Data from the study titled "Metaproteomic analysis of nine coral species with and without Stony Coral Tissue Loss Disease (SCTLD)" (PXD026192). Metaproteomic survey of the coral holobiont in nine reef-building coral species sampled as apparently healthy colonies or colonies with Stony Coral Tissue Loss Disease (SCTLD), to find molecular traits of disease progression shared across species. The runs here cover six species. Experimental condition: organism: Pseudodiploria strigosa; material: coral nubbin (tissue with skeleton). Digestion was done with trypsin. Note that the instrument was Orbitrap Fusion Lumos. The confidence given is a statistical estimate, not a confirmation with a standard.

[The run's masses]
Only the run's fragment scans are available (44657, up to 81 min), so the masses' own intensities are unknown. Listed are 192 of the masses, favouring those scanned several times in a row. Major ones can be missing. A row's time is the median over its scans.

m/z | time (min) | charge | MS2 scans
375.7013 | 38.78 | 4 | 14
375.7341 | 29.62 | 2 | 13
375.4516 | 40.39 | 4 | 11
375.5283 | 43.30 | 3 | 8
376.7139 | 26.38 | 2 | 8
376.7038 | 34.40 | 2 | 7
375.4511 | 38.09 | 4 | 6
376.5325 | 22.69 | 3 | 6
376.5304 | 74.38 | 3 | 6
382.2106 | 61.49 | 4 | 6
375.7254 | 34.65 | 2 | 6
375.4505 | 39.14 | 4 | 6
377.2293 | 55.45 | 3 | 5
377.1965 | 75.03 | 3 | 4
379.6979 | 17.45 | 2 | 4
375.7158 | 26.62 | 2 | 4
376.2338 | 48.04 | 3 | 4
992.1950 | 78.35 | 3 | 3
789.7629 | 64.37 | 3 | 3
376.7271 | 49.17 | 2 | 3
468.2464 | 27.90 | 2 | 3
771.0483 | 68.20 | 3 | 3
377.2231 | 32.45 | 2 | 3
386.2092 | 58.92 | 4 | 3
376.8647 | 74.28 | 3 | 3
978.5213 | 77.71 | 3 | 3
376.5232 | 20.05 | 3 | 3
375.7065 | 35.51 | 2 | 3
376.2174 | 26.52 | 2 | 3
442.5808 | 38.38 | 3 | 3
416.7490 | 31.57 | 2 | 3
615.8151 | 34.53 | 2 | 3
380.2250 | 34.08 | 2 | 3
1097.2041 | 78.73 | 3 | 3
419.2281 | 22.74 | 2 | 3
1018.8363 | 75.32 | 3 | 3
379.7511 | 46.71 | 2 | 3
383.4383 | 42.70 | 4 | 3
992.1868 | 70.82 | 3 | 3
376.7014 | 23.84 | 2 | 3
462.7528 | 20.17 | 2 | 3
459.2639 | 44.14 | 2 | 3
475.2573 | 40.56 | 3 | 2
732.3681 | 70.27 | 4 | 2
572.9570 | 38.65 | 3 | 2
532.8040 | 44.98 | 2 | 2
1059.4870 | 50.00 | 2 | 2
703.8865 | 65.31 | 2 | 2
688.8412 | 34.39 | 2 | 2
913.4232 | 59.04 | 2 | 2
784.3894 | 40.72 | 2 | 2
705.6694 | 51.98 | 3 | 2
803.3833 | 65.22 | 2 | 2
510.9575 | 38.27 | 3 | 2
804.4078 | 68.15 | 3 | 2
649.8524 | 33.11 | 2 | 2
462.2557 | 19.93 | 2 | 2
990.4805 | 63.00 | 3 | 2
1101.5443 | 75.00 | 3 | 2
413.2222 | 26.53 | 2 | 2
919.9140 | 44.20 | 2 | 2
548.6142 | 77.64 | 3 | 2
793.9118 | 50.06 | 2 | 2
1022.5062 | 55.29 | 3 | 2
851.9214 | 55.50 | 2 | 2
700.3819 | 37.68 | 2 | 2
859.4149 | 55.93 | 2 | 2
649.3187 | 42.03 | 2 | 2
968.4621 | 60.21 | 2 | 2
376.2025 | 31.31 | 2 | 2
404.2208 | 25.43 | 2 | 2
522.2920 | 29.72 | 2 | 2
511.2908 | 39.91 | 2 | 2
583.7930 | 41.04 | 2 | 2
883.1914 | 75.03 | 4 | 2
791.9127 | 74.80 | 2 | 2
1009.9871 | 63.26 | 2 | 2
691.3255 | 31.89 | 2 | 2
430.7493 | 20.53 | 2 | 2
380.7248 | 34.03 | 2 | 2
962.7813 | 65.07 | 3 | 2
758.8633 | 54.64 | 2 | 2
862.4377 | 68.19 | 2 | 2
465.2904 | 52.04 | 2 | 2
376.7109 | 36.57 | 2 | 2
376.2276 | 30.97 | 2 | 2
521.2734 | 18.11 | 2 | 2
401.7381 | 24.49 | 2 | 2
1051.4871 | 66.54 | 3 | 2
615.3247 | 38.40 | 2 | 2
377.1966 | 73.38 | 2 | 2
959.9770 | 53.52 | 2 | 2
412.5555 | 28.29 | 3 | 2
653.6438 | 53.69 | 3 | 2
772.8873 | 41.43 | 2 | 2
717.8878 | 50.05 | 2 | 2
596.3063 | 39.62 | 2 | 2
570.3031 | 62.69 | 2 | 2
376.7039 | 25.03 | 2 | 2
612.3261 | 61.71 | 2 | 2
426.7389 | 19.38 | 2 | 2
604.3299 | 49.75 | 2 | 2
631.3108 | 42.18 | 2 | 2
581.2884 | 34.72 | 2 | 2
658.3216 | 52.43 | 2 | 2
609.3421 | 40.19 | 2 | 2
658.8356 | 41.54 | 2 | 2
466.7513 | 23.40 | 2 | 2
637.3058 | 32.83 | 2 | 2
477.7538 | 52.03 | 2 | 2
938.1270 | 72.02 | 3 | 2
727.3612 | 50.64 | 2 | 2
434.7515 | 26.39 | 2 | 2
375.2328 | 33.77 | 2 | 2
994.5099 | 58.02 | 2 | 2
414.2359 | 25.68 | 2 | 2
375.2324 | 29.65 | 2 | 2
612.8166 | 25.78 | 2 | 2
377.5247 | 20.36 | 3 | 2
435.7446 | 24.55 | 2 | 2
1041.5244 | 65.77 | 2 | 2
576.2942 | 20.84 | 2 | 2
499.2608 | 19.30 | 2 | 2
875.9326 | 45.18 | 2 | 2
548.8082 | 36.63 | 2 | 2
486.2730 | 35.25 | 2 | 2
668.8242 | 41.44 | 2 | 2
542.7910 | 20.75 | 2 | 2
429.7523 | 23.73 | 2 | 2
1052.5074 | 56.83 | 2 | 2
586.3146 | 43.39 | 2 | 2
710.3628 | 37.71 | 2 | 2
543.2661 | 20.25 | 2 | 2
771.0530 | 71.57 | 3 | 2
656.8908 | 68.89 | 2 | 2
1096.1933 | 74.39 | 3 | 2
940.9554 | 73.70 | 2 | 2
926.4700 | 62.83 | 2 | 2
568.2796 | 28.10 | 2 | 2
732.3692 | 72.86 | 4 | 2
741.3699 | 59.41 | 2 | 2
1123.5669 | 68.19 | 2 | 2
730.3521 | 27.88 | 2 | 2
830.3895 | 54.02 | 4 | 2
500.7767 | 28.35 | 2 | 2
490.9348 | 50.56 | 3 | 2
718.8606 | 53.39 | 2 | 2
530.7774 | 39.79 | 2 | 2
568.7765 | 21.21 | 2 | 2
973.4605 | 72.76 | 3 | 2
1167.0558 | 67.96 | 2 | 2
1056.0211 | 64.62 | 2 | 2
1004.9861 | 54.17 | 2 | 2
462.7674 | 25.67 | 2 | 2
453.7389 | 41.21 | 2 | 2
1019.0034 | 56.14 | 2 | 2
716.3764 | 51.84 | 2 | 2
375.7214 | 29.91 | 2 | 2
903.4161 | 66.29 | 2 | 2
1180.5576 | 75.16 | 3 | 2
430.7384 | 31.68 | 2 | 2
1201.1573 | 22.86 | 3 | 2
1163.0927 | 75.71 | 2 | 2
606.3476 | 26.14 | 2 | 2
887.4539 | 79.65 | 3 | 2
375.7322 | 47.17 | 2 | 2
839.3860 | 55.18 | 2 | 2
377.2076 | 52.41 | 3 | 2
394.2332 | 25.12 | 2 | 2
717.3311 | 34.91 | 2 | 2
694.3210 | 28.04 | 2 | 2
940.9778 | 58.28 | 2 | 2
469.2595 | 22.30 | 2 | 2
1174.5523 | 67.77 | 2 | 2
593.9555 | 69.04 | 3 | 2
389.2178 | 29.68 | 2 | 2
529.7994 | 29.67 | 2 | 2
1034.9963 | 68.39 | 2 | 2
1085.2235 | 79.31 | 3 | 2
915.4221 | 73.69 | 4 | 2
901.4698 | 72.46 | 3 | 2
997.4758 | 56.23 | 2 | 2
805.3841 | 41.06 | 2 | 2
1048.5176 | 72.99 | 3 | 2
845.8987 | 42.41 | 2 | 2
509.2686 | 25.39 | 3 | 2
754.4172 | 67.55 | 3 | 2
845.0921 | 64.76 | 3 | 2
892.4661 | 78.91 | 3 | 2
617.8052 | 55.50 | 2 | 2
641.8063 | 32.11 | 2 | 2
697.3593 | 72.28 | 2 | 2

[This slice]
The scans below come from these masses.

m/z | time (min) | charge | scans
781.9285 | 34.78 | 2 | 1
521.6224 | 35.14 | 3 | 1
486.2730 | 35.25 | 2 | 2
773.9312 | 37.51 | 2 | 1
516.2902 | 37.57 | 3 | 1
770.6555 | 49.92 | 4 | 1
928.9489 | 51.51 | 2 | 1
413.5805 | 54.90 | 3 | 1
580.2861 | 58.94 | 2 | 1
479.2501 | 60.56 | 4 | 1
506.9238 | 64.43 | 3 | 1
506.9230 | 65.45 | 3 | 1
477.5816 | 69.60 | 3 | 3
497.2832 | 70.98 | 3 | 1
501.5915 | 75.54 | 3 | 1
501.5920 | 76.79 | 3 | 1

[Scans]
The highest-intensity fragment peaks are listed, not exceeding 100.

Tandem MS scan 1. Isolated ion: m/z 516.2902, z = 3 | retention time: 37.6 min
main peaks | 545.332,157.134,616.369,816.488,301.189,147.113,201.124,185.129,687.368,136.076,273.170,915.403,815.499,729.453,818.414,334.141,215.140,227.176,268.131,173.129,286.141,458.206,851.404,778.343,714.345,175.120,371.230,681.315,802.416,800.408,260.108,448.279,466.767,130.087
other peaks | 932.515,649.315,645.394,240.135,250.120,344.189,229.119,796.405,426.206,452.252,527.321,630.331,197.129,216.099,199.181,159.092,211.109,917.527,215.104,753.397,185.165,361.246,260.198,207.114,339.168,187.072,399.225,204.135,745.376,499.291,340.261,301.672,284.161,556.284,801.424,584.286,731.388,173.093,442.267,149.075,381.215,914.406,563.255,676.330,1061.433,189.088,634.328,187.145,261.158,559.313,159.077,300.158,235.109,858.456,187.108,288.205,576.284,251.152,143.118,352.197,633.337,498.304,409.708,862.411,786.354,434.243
Leading candidate: MQKEITSLAPSTIK (0.50); or MQKEITSLAPSTLK (0.50)
Ions assigned for the leading candidate: 545.332 = y5+ | 616.369 = y6+ | 816.488 = y8+ | 147.113 = y1+ | 273.170 = y5++ | 729.453 = y7+ | 818.414 = b7+ | 268.131 = int(PST-H2O) | 286.141 = int(PST) | 371.230 = int(KEI) | 800.408 = b7-H2O+ | 260.108 = b2+ | 448.279 = y4+ | 130.087 = y1-NH3+ | 250.120 = b4-H2O++ | 527.321 = y5-H2O+ | 630.331 = b5+ | 917.527 = y9+ | 361.246 = y3+ | 260.198 = y2+ | 399.225 = int(PSTI) | 499.291 = int(QKEI) | 409.708 = b7++

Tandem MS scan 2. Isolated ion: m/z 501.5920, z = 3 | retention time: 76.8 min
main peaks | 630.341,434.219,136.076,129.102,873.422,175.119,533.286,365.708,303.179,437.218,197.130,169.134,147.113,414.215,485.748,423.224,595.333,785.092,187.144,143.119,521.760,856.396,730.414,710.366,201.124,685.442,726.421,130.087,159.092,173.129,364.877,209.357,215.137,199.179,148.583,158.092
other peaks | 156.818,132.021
Leading candidate: YRKFYDPVMGAR (0.99)
Ions assigned: 630.341 = y6+ | 434.219 = y4+ | 136.076 = Y immonium | 873.422 = b6+ | 175.119 = y1+ | 533.286 = y5+ | 303.179 = y3+ | 437.218 = b6++ | 197.130 = int(PV) | 169.134 = int(PV-CO) | 485.748 = b7++ | 595.333 = b4+ | 856.396 = b6-NH3+ | 158.092 = y1-NH3+

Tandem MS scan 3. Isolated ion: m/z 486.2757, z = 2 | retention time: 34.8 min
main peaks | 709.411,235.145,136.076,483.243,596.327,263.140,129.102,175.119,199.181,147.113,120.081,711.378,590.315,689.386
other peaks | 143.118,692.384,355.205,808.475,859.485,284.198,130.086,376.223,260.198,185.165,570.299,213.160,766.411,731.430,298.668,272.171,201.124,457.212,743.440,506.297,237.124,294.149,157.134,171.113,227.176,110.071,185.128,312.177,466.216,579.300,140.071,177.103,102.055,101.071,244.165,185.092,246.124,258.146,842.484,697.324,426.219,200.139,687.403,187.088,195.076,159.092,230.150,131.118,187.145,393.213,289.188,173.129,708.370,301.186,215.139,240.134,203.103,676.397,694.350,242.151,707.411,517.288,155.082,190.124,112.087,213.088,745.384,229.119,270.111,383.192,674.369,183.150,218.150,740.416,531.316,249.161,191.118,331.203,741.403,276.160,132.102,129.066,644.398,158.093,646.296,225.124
Leading candidate: YVILGNHR (0.50); or YVIIGNHR (0.50)
Ions assigned for the leading candidate: 709.411 = y6+ | 235.145 = a2+ | 136.076 = Y immonium | 483.243 = y4+ | 596.327 = y5+ | 263.140 = b2+ | 175.119 = y1+ | 199.181 = int(IL-CO) | 143.118 = int(LG-CO) | 692.384 = y6-NH3+ | 355.205 = y6++ | 808.475 = y7+ | 284.198 = int(ILG) | 376.223 = b3+ | 185.165 = int(VI-CO) | 213.160 = int(VI) | 298.668 = y5++ | 171.113 = int(LG) | 227.176 = int(IL) | 110.071 = H immonium | 312.177 = y2+ | 466.216 = y4-NH3+ | 579.300 = y5-NH3+ | 426.219 = y3+ | 112.087 = R-NH3 immonium | 158.093 = y1-NH3+

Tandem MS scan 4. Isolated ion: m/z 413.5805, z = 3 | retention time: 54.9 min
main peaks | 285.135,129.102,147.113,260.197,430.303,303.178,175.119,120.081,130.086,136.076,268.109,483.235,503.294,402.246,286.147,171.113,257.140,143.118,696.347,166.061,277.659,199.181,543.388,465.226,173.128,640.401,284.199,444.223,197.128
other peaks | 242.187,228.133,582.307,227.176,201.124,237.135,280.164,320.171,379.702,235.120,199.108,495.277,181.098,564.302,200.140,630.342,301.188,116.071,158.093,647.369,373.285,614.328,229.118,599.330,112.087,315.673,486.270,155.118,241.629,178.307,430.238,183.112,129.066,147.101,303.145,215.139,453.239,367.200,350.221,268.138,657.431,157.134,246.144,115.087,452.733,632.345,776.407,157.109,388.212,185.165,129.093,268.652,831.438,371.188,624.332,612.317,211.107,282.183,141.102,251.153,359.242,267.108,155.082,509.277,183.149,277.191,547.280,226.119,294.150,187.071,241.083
Leading candidate: FHPTVNLGILK (0.99)
Ions assigned: 285.135 = b2+ | 129.102 = y1-H2O+ | 147.113 = y1+ | 260.197 = y2+ | 430.303 = y4+ | 120.081 = F immonium | 130.086 = y1-NH3+ | 483.235 = b4+ | 257.140 = a2+ | 696.347 = b6+ | 543.388 = y5+ | 465.226 = b4-H2O+ | 640.401 = y6-NH3+ | 284.199 = int(LGI) | 242.187 = y2-H2O+ | 582.307 = b5+ | 373.285 = y3+ | 657.431 = y6+

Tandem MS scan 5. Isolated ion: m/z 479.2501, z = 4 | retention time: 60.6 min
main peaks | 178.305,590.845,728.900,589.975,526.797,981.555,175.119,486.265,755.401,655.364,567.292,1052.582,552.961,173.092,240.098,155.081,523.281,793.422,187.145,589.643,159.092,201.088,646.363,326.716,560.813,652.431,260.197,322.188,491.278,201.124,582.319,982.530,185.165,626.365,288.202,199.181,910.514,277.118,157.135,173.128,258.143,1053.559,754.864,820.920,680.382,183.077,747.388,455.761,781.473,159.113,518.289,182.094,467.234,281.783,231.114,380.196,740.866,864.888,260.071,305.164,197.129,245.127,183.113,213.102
Leading candidate: (ac)-SQAEFEKAAEEVRHLK (0.99)
Ions assigned: 590.845 = y10++ | 728.900 = y12++ | 526.797 = y9++ | 981.555 = y8+ | 486.265 = y12+++ | 655.364 = y11++ | 1052.582 = y9+ | 552.961 = y14+++ | 240.098 = b2-H2O+ | 793.422 = y13++ | 646.363 = y11-H2O++ | 326.716 = y5++ | 652.431 = y5+ | 260.197 = y2+ | 491.278 = y8++ | 910.514 = y7+ | 455.761 = y7++ | 781.473 = y6+ | 518.289 = y9-NH3++

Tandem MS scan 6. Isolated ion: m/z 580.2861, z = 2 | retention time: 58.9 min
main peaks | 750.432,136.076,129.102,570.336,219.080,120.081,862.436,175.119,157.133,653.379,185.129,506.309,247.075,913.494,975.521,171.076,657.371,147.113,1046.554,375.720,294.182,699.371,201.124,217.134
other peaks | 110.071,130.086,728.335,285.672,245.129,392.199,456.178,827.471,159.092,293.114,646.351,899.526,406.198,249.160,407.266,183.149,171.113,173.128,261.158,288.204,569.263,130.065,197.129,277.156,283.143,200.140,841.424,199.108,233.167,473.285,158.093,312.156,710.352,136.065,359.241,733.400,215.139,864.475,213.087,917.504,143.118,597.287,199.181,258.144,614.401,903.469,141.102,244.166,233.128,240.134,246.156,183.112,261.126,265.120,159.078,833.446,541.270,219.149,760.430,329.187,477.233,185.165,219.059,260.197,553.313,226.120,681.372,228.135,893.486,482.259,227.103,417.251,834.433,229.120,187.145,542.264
Leading candidate: DMYPFFIAR (0.99)
Ions assigned: 750.432 = y6+ | 136.076 = Y immonium | 219.080 = a2+ | 120.081 = F immonium | 175.119 = y1+ | 653.379 = y5+ | 506.309 = y4+ | 247.075 = b2+ | 913.494 = y7+ | 375.720 = y6++ | 392.199 = int(PFF) | 158.093 = y1-NH3+ | 359.241 = y3+ | 733.400 = y6-NH3+ | 246.156 = y2+

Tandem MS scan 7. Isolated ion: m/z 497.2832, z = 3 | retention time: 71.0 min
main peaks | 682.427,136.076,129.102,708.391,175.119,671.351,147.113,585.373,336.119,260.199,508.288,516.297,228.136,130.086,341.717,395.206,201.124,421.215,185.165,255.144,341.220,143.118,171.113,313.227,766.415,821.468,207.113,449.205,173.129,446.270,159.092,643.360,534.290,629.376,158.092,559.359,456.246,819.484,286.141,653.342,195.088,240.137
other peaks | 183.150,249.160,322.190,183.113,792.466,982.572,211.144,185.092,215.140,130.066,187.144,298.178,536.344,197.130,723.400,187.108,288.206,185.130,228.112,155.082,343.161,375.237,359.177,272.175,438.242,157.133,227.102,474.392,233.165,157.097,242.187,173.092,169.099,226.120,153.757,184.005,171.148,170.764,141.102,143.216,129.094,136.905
Leading candidate: HGSIIYHPSLLPR (0.70); or HGSIIYHPSILPR (0.25)
Ions assigned for the leading candidate: 682.427 = y6+ | 136.076 = Y immonium | 175.119 = y1+ | 671.351 = b6+ | 585.373 = y5+ | 508.288 = b5+ | 341.717 = y6++ | 395.206 = b4+ | 255.144 = y2-NH3+ | 643.360 = a6+ | 158.092 = y1-NH3+ | 819.484 = y7+ | 653.342 = b6-H2O+ | 195.088 = b2+ | 298.178 = int(PSL) | 272.175 = y2+

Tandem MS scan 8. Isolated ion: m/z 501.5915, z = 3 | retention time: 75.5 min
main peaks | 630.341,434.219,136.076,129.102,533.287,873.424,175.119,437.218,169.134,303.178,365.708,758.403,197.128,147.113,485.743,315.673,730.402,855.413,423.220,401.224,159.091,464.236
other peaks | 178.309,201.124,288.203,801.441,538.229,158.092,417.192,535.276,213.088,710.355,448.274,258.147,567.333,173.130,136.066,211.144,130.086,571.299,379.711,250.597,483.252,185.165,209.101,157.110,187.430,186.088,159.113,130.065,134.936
Same precursor as scan 2. Recurring here: that scan's b6+, b6++, b7++, y1+, y3+, y4+, y5+ and y6+.
Leading candidate: YRKFYDPVMGAR (0.99)
Ions assigned: 630.341 = y6+ | 434.219 = y4+ | 136.076 = Y immonium | 533.287 = y5+ | 873.424 = b6+ | 175.119 = y1+ | 437.218 = b6++ | 169.134 = int(PV-CO) | 303.178 = y3+ | 758.403 = b5+ | 197.128 = int(PV) | 485.743 = b7++ | 315.673 = y6++ | 730.402 = a5+ | 855.413 = b6-H2O+ | 158.092 = y1-NH3+ | 417.192 = y4-NH3+ | 535.276 = b8++ | 213.088 = int(DP) | 209.101 = y4-NH3++ | 157.110 = y1-H2O+

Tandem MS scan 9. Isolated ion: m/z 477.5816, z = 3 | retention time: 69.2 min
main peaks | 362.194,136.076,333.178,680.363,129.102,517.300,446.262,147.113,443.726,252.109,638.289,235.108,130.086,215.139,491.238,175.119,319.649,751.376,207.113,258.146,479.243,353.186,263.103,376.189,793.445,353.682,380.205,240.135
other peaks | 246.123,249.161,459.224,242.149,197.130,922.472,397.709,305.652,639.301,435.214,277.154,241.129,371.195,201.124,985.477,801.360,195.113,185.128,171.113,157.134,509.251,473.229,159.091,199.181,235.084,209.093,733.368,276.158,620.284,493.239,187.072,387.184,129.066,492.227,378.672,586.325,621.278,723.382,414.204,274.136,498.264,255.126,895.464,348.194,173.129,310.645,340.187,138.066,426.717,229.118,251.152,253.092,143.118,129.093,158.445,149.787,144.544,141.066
Leading candidate: HNKEEIYAIGEK (0.99)
Ions assigned: 362.194 = b3-H2O+ | 136.076 = Y immonium | 333.178 = y3+ | 680.363 = y6+ | 129.102 = y1-H2O+ | 517.300 = y5+ | 446.262 = y4+ | 147.113 = y1+ | 252.109 = b2+ | 638.289 = b5+ | 235.108 = int(YA) | 130.086 = y1-NH3+ | 491.238 = b4-H2O+ | 319.649 = b5++ | 751.376 = b6+ | 207.113 = int(YA-CO) | 258.146 = y2-H2O+ | 376.189 = b6++ | 793.445 = y7+ | 380.205 = b3+ | 246.123 = b4-H2O++ | 249.161 = int(IY-CO) | 242.149 = int(AIG) | 277.154 = int(IY) | 371.195 = int(AIGE) | 985.477 = b8+ | 185.128 = int(AI) | 171.113 = int(IG) | 157.134 = int(AI-CO) | 509.251 = b4+ | 235.084 = b2-NH3+ | 733.368 = b6-H2O+ | 276.158 = y2+ | 620.284 = b5-H2O+ | 493.239 = b8++ | 187.072 = int(GE) | 492.227 = b4-NH3+ | 723.382 = a6+ | 255.126 = b4++ | 348.194 = int(IYA) | 310.645 = b5-H2O++ | 143.118 = int(IG-CO)

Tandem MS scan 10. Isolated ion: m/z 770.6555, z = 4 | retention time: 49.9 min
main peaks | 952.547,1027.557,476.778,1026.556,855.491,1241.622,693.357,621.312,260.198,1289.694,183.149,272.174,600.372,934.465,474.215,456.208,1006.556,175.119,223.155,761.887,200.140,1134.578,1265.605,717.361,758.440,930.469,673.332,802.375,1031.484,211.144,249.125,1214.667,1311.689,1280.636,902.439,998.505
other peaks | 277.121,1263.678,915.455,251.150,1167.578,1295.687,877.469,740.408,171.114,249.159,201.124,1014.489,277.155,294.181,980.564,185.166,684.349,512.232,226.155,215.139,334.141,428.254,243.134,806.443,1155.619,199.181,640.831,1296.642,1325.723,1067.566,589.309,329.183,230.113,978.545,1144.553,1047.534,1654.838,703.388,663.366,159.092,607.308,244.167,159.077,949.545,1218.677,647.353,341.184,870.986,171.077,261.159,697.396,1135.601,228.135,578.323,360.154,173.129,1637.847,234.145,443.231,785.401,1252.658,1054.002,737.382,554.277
Leading candidate: LGTSDPLTTQQAIEAKNPFDPPSAPKDLK (0.90)
Ions assigned: 952.547 = y9+ | 476.778 = y9++ | 855.491 = y8+ | 260.198 = y2+ | 600.372 = y5+ | 474.215 = b5+ | 456.208 = b5-H2O+ | 758.440 = y7+ | 1311.689 = y12+ | 1280.636 = b25-NH3++ | 998.505 = b19-NH3++ | 877.469 = y16++ | 171.114 = b2+ | 684.349 = b7+ | 428.254 = y8++ | 1067.566 = y10+ | 329.183 = int(EAK) | 1654.838 = b16+ | 244.167 = a3+ | 647.353 = y12-H2O++ | 341.184 = b4-H2O+ | 360.154 = int(PFD) | 1637.847 = b16-NH3+ | 785.401 = b8+

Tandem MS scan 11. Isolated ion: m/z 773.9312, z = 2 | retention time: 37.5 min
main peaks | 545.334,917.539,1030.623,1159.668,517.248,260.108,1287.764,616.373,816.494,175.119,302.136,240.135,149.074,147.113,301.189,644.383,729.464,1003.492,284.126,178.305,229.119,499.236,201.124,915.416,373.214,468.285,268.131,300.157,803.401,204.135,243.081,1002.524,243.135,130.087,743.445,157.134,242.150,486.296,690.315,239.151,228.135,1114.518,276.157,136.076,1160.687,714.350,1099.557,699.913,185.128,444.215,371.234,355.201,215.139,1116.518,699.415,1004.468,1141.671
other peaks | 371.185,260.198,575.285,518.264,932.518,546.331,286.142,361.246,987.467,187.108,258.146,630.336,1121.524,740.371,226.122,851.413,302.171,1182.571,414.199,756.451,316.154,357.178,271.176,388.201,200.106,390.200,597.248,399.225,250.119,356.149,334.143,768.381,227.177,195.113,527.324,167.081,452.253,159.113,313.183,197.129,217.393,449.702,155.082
Leading candidate: MQKEITSLAPSTIK (0.50); or MQKEITSLAPSTLK (0.50)
Ions assigned for the leading candidate: 545.334 = y5+ | 917.539 = y9+ | 1030.623 = y10+ | 1159.668 = y11+ | 517.248 = b4+ | 260.108 = b2+ | 1287.764 = y12+ | 616.373 = y6+ | 816.494 = y8+ | 240.135 = int(KE-H2O) | 147.113 = y1+ | 644.383 = y12++ | 729.464 = y7+ | 499.236 = b4-H2O+ | 201.124 = int(SL) | 373.214 = int(TSLA) | 268.131 = int(PST-H2O) | 243.081 = b2-NH3+ | 1002.524 = b9+ | 243.135 = int(EI) | 130.087 = y1-NH3+ | 157.134 = int(LA-CO) | 714.350 = b6-NH3+ | 699.913 = y13-H2O++ isotope | 185.128 = int(LA) | 371.234 = int(KEI) | 215.139 = int(IT) | 699.415 = y13-H2O++ | 1141.671 = y11-H2O+ | 371.185 = b3-NH3+ | 260.198 = y2+ | 286.142 = int(PST) | 361.246 = y3+ | 258.146 = int(KE) | 630.336 = b5+ | 302.171 = int(ITS) | 357.178 = int(APST) | 388.201 = b3+ | 399.225 = int(PSTI) | 527.324 = y5-H2O+ | 197.129 = int(IT-H2O)

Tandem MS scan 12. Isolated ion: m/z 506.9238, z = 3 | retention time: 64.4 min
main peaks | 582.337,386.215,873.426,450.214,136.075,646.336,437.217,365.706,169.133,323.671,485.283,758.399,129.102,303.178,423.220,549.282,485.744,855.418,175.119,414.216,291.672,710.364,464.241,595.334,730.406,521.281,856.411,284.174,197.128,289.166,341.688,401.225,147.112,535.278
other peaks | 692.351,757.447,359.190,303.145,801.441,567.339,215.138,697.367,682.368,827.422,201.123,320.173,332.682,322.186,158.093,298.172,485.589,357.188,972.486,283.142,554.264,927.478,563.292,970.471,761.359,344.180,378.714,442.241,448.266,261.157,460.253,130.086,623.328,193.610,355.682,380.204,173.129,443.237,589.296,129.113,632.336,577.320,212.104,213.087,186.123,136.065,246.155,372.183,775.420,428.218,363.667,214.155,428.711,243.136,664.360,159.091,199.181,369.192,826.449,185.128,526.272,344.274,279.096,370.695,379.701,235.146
Compared with scan 2, this peptide measures about 16.00 Da heavier. Recurring here: that scan's b4+, b6+, b6++, b7++, y1+ and y3+. Shifted by that mass: that scan's y4+ to 450.214, y5+ to 549.282, y6+ to 646.336.
Leading candidate: YRKFYDPVM(ox)GAR (0.99)
Ions assigned: 582.337 = y6-CH4SO+ | 386.215 = y4-CH4SO+ | 873.426 = b6+ | 450.214 = y4+ | 136.075 = Y immonium | 646.336 = y6+ | 437.217 = b6++ | 169.133 = int(PV-CO) | 323.671 = y6++ | 485.283 = y5-CH4SO+ | 758.399 = b5+ | 303.178 = y3+ | 549.282 = y5+ | 485.744 = b7++ | 855.418 = b6-H2O+ | 175.119 = y1+ | 291.672 = y6-CH4SO++ | 595.334 = b4+ | 730.406 = a5+ | 197.128 = int(PV) | 289.166 = b4-H2O++ | 535.278 = b8++ | 303.145 = b2-NH3+ | 567.339 = a4+ | 697.367 = y7-CH4SO+ | 320.173 = b2+ | 158.093 = y1-NH3+ | 298.172 = b4++ | 485.589 = precursor-CH4SO+++ | 554.264 = int(KFYD) | 970.471 = b7+ | 761.359 = y7+ | 448.266 = b3+ | 129.113 = R immonium | 577.320 = b4-H2O+ | 213.087 = int(DP) | 246.155 = y2+ | 372.183 = y7-H2O++ | 526.272 = b8-H2O++ | 279.096 = int(YD) | 370.695 = b5-H2O++ | 379.701 = b5++

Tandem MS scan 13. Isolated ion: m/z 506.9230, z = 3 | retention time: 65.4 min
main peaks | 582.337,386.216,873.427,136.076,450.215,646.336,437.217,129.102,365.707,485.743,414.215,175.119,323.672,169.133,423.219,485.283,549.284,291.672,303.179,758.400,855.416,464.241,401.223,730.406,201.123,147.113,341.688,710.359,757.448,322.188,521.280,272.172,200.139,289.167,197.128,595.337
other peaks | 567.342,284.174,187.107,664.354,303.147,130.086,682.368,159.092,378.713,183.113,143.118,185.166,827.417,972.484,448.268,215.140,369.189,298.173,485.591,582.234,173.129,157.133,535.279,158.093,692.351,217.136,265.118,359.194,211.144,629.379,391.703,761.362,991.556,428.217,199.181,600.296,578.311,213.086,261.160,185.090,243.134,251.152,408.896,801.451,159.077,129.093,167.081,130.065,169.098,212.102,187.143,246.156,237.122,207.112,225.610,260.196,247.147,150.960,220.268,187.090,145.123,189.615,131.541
The same precursor as scan 12. Shared peaks include scan 12's y1+, y2+, y3+, y4+, y5+, y6+, y6++ and y7+.
Leading candidate: YRKFYDPVM(ox)GAR (0.99)
Ions assigned: 582.337 = y6-CH4SO+ | 386.216 = y4-CH4SO+ | 873.427 = b6+ | 136.076 = Y immonium | 450.215 = y4+ | 646.336 = y6+ | 437.217 = b6++ | 485.743 = b7++ | 175.119 = y1+ | 323.672 = y6++ | 485.283 = y5-CH4SO+ | 549.284 = y5+ | 291.672 = y6-CH4SO++ | 303.179 = y3+ | 758.400 = b5+ | 855.416 = b6-H2O+ | 730.406 = a5+ | 289.167 = b4-H2O++ | 595.337 = b4+ | 567.342 = a4+ | 303.147 = b2-NH3+ | 448.268 = b3+ | 298.173 = b4++ | 485.591 = precursor-CH4SO+++ | 535.279 = b8++ | 158.093 = y1-NH3+ | 761.362 = y7+ | 600.296 = y10++ | 578.311 = b4-NH3+ | 246.156 = y2+ | 225.610 = y4++

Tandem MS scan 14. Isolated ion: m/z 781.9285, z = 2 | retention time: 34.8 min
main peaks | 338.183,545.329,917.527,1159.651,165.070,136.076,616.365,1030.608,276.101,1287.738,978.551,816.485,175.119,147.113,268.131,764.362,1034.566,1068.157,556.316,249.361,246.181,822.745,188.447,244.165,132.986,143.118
Leading candidate: M(ox)QKEITSLAPSTIK (0.50); or M(ox)QKEITSLAPSTLK (0.50)
Ions assigned for the leading candidate: 545.329 = y5+ | 917.527 = y9+ | 1159.651 = y11+ | 616.365 = y6+ | 1030.608 = y10+ | 276.101 = b2+ | 1287.738 = y12+ | 816.485 = y8+ | 147.113 = y1+

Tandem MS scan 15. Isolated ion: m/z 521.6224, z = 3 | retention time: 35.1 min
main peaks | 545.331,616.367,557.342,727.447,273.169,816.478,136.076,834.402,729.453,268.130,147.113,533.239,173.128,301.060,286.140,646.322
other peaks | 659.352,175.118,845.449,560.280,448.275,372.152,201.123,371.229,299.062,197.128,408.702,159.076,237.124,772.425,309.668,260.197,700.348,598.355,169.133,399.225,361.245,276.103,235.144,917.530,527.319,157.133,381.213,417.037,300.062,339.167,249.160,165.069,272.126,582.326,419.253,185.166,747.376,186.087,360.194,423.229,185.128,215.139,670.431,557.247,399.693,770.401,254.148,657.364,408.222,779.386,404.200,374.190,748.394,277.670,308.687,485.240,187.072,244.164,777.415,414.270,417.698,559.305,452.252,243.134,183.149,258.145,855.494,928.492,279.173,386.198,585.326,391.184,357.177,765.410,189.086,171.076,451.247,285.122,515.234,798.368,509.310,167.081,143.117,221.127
Leading candidate: M(ox)QKEITSLAPSTIK (0.50); or M(ox)QKEITSLAPSTLK (0.50)
Ions assigned for the leading candidate: 545.331 = y5+ | 616.367 = y6+ | 273.169 = y5++ | 816.478 = y8+ | 834.402 = b7+ | 729.453 = y7+ | 268.130 = int(PST-H2O) | 147.113 = y1+ | 533.239 = b4+ | 173.128 = int(SL-CO) | 286.140 = int(PST) | 646.322 = b5+ | 448.275 = y4+ | 201.123 = int(SL) | 371.229 = int(KEI) | 197.128 = int(IT-H2O) | 408.702 = b7-H2O++ | 260.197 = y2+ | 598.355 = y6-H2O+ | 399.225 = int(PSTI) | 361.245 = y3+ | 276.103 = b2+ | 917.530 = y9+ | 527.319 = y5-H2O+ | 157.133 = int(LA-CO) | 582.326 = b5-CH4SO+ | 747.376 = b6+ | 185.128 = int(LA) | 215.139 = int(IT) | 770.401 = b7-CH4SO+ | 404.200 = b3+ | 374.190 = b6++ | 308.687 = y6++ | 243.134 = int(EI) | 258.145 = int(KE) | 357.177 = int(APST) | 189.086 = int(TS) | 171.076 = int(TS-H2O) | 515.234 = b4-H2O+

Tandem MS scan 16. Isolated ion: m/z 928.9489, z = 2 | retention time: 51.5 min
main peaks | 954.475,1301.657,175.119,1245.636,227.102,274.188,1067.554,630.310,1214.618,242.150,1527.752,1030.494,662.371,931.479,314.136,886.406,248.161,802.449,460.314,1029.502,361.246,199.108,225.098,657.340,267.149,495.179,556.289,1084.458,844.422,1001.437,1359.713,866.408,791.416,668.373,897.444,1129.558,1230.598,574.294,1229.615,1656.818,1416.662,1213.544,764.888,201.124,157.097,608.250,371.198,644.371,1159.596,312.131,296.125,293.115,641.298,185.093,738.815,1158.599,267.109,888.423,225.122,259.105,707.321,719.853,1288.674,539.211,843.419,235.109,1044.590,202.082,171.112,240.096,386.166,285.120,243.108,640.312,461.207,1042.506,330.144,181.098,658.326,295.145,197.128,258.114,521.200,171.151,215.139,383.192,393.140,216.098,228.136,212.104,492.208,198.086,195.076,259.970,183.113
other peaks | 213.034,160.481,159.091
Leading candidate: AGSNPESFIYESDVLTK (0.99)
Ions assigned: 954.475 = y8+ | 1301.657 = y11+ | 1067.554 = y9+ | 1214.618 = y10+ | 1527.752 = y13+ | 662.371 = y6+ | 314.136 = int(PES) | 886.406 = b9-NH3+ | 248.161 = y2+ | 460.314 = y4+ | 361.246 = y3+ | 791.416 = y7+ | 644.371 = y6-H2O+ | 312.131 = b4-H2O+ | 296.125 = int(PES-H2O) | 259.105 = int(GSN) | 539.211 = b6-NH3+ | 330.144 = b4+ | 216.098 = b3+ | 198.086 = b3-H2O+

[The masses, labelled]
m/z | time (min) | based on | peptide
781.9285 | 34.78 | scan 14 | M(ox)QKEITSLAPSTIK (I or L uncertain)
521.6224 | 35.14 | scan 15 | M(ox)QKEITSLAPSTIK (I or L uncertain)
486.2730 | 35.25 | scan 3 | YVILGNHR (I or L uncertain)
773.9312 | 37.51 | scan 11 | MQKEITSLAPSTIK (I or L uncertain)
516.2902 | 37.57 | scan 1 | MQKEITSLAPSTIK (I or L uncertain)
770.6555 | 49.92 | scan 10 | LGTSDPLTTQQAIEAKNPFDPPSAPKDLK
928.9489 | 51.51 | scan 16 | AGSNPESFIYESDVLTK
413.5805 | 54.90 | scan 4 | FHPTVNLGILK
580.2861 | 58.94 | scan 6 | DMYPFFIAR
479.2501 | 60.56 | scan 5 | (ac)-SQAEFEKAAEEVRHLK
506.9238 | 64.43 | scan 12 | YRKFYDPVM(ox)GAR
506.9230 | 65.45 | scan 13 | YRKFYDPVM(ox)GAR
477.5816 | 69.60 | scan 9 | HNKEEIYAIGEK
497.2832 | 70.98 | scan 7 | HGSIIYHPSLLPR (I or L uncertain)
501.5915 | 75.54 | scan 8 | YRKFYDPVMGAR
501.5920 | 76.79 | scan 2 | YRKFYDPVMGAR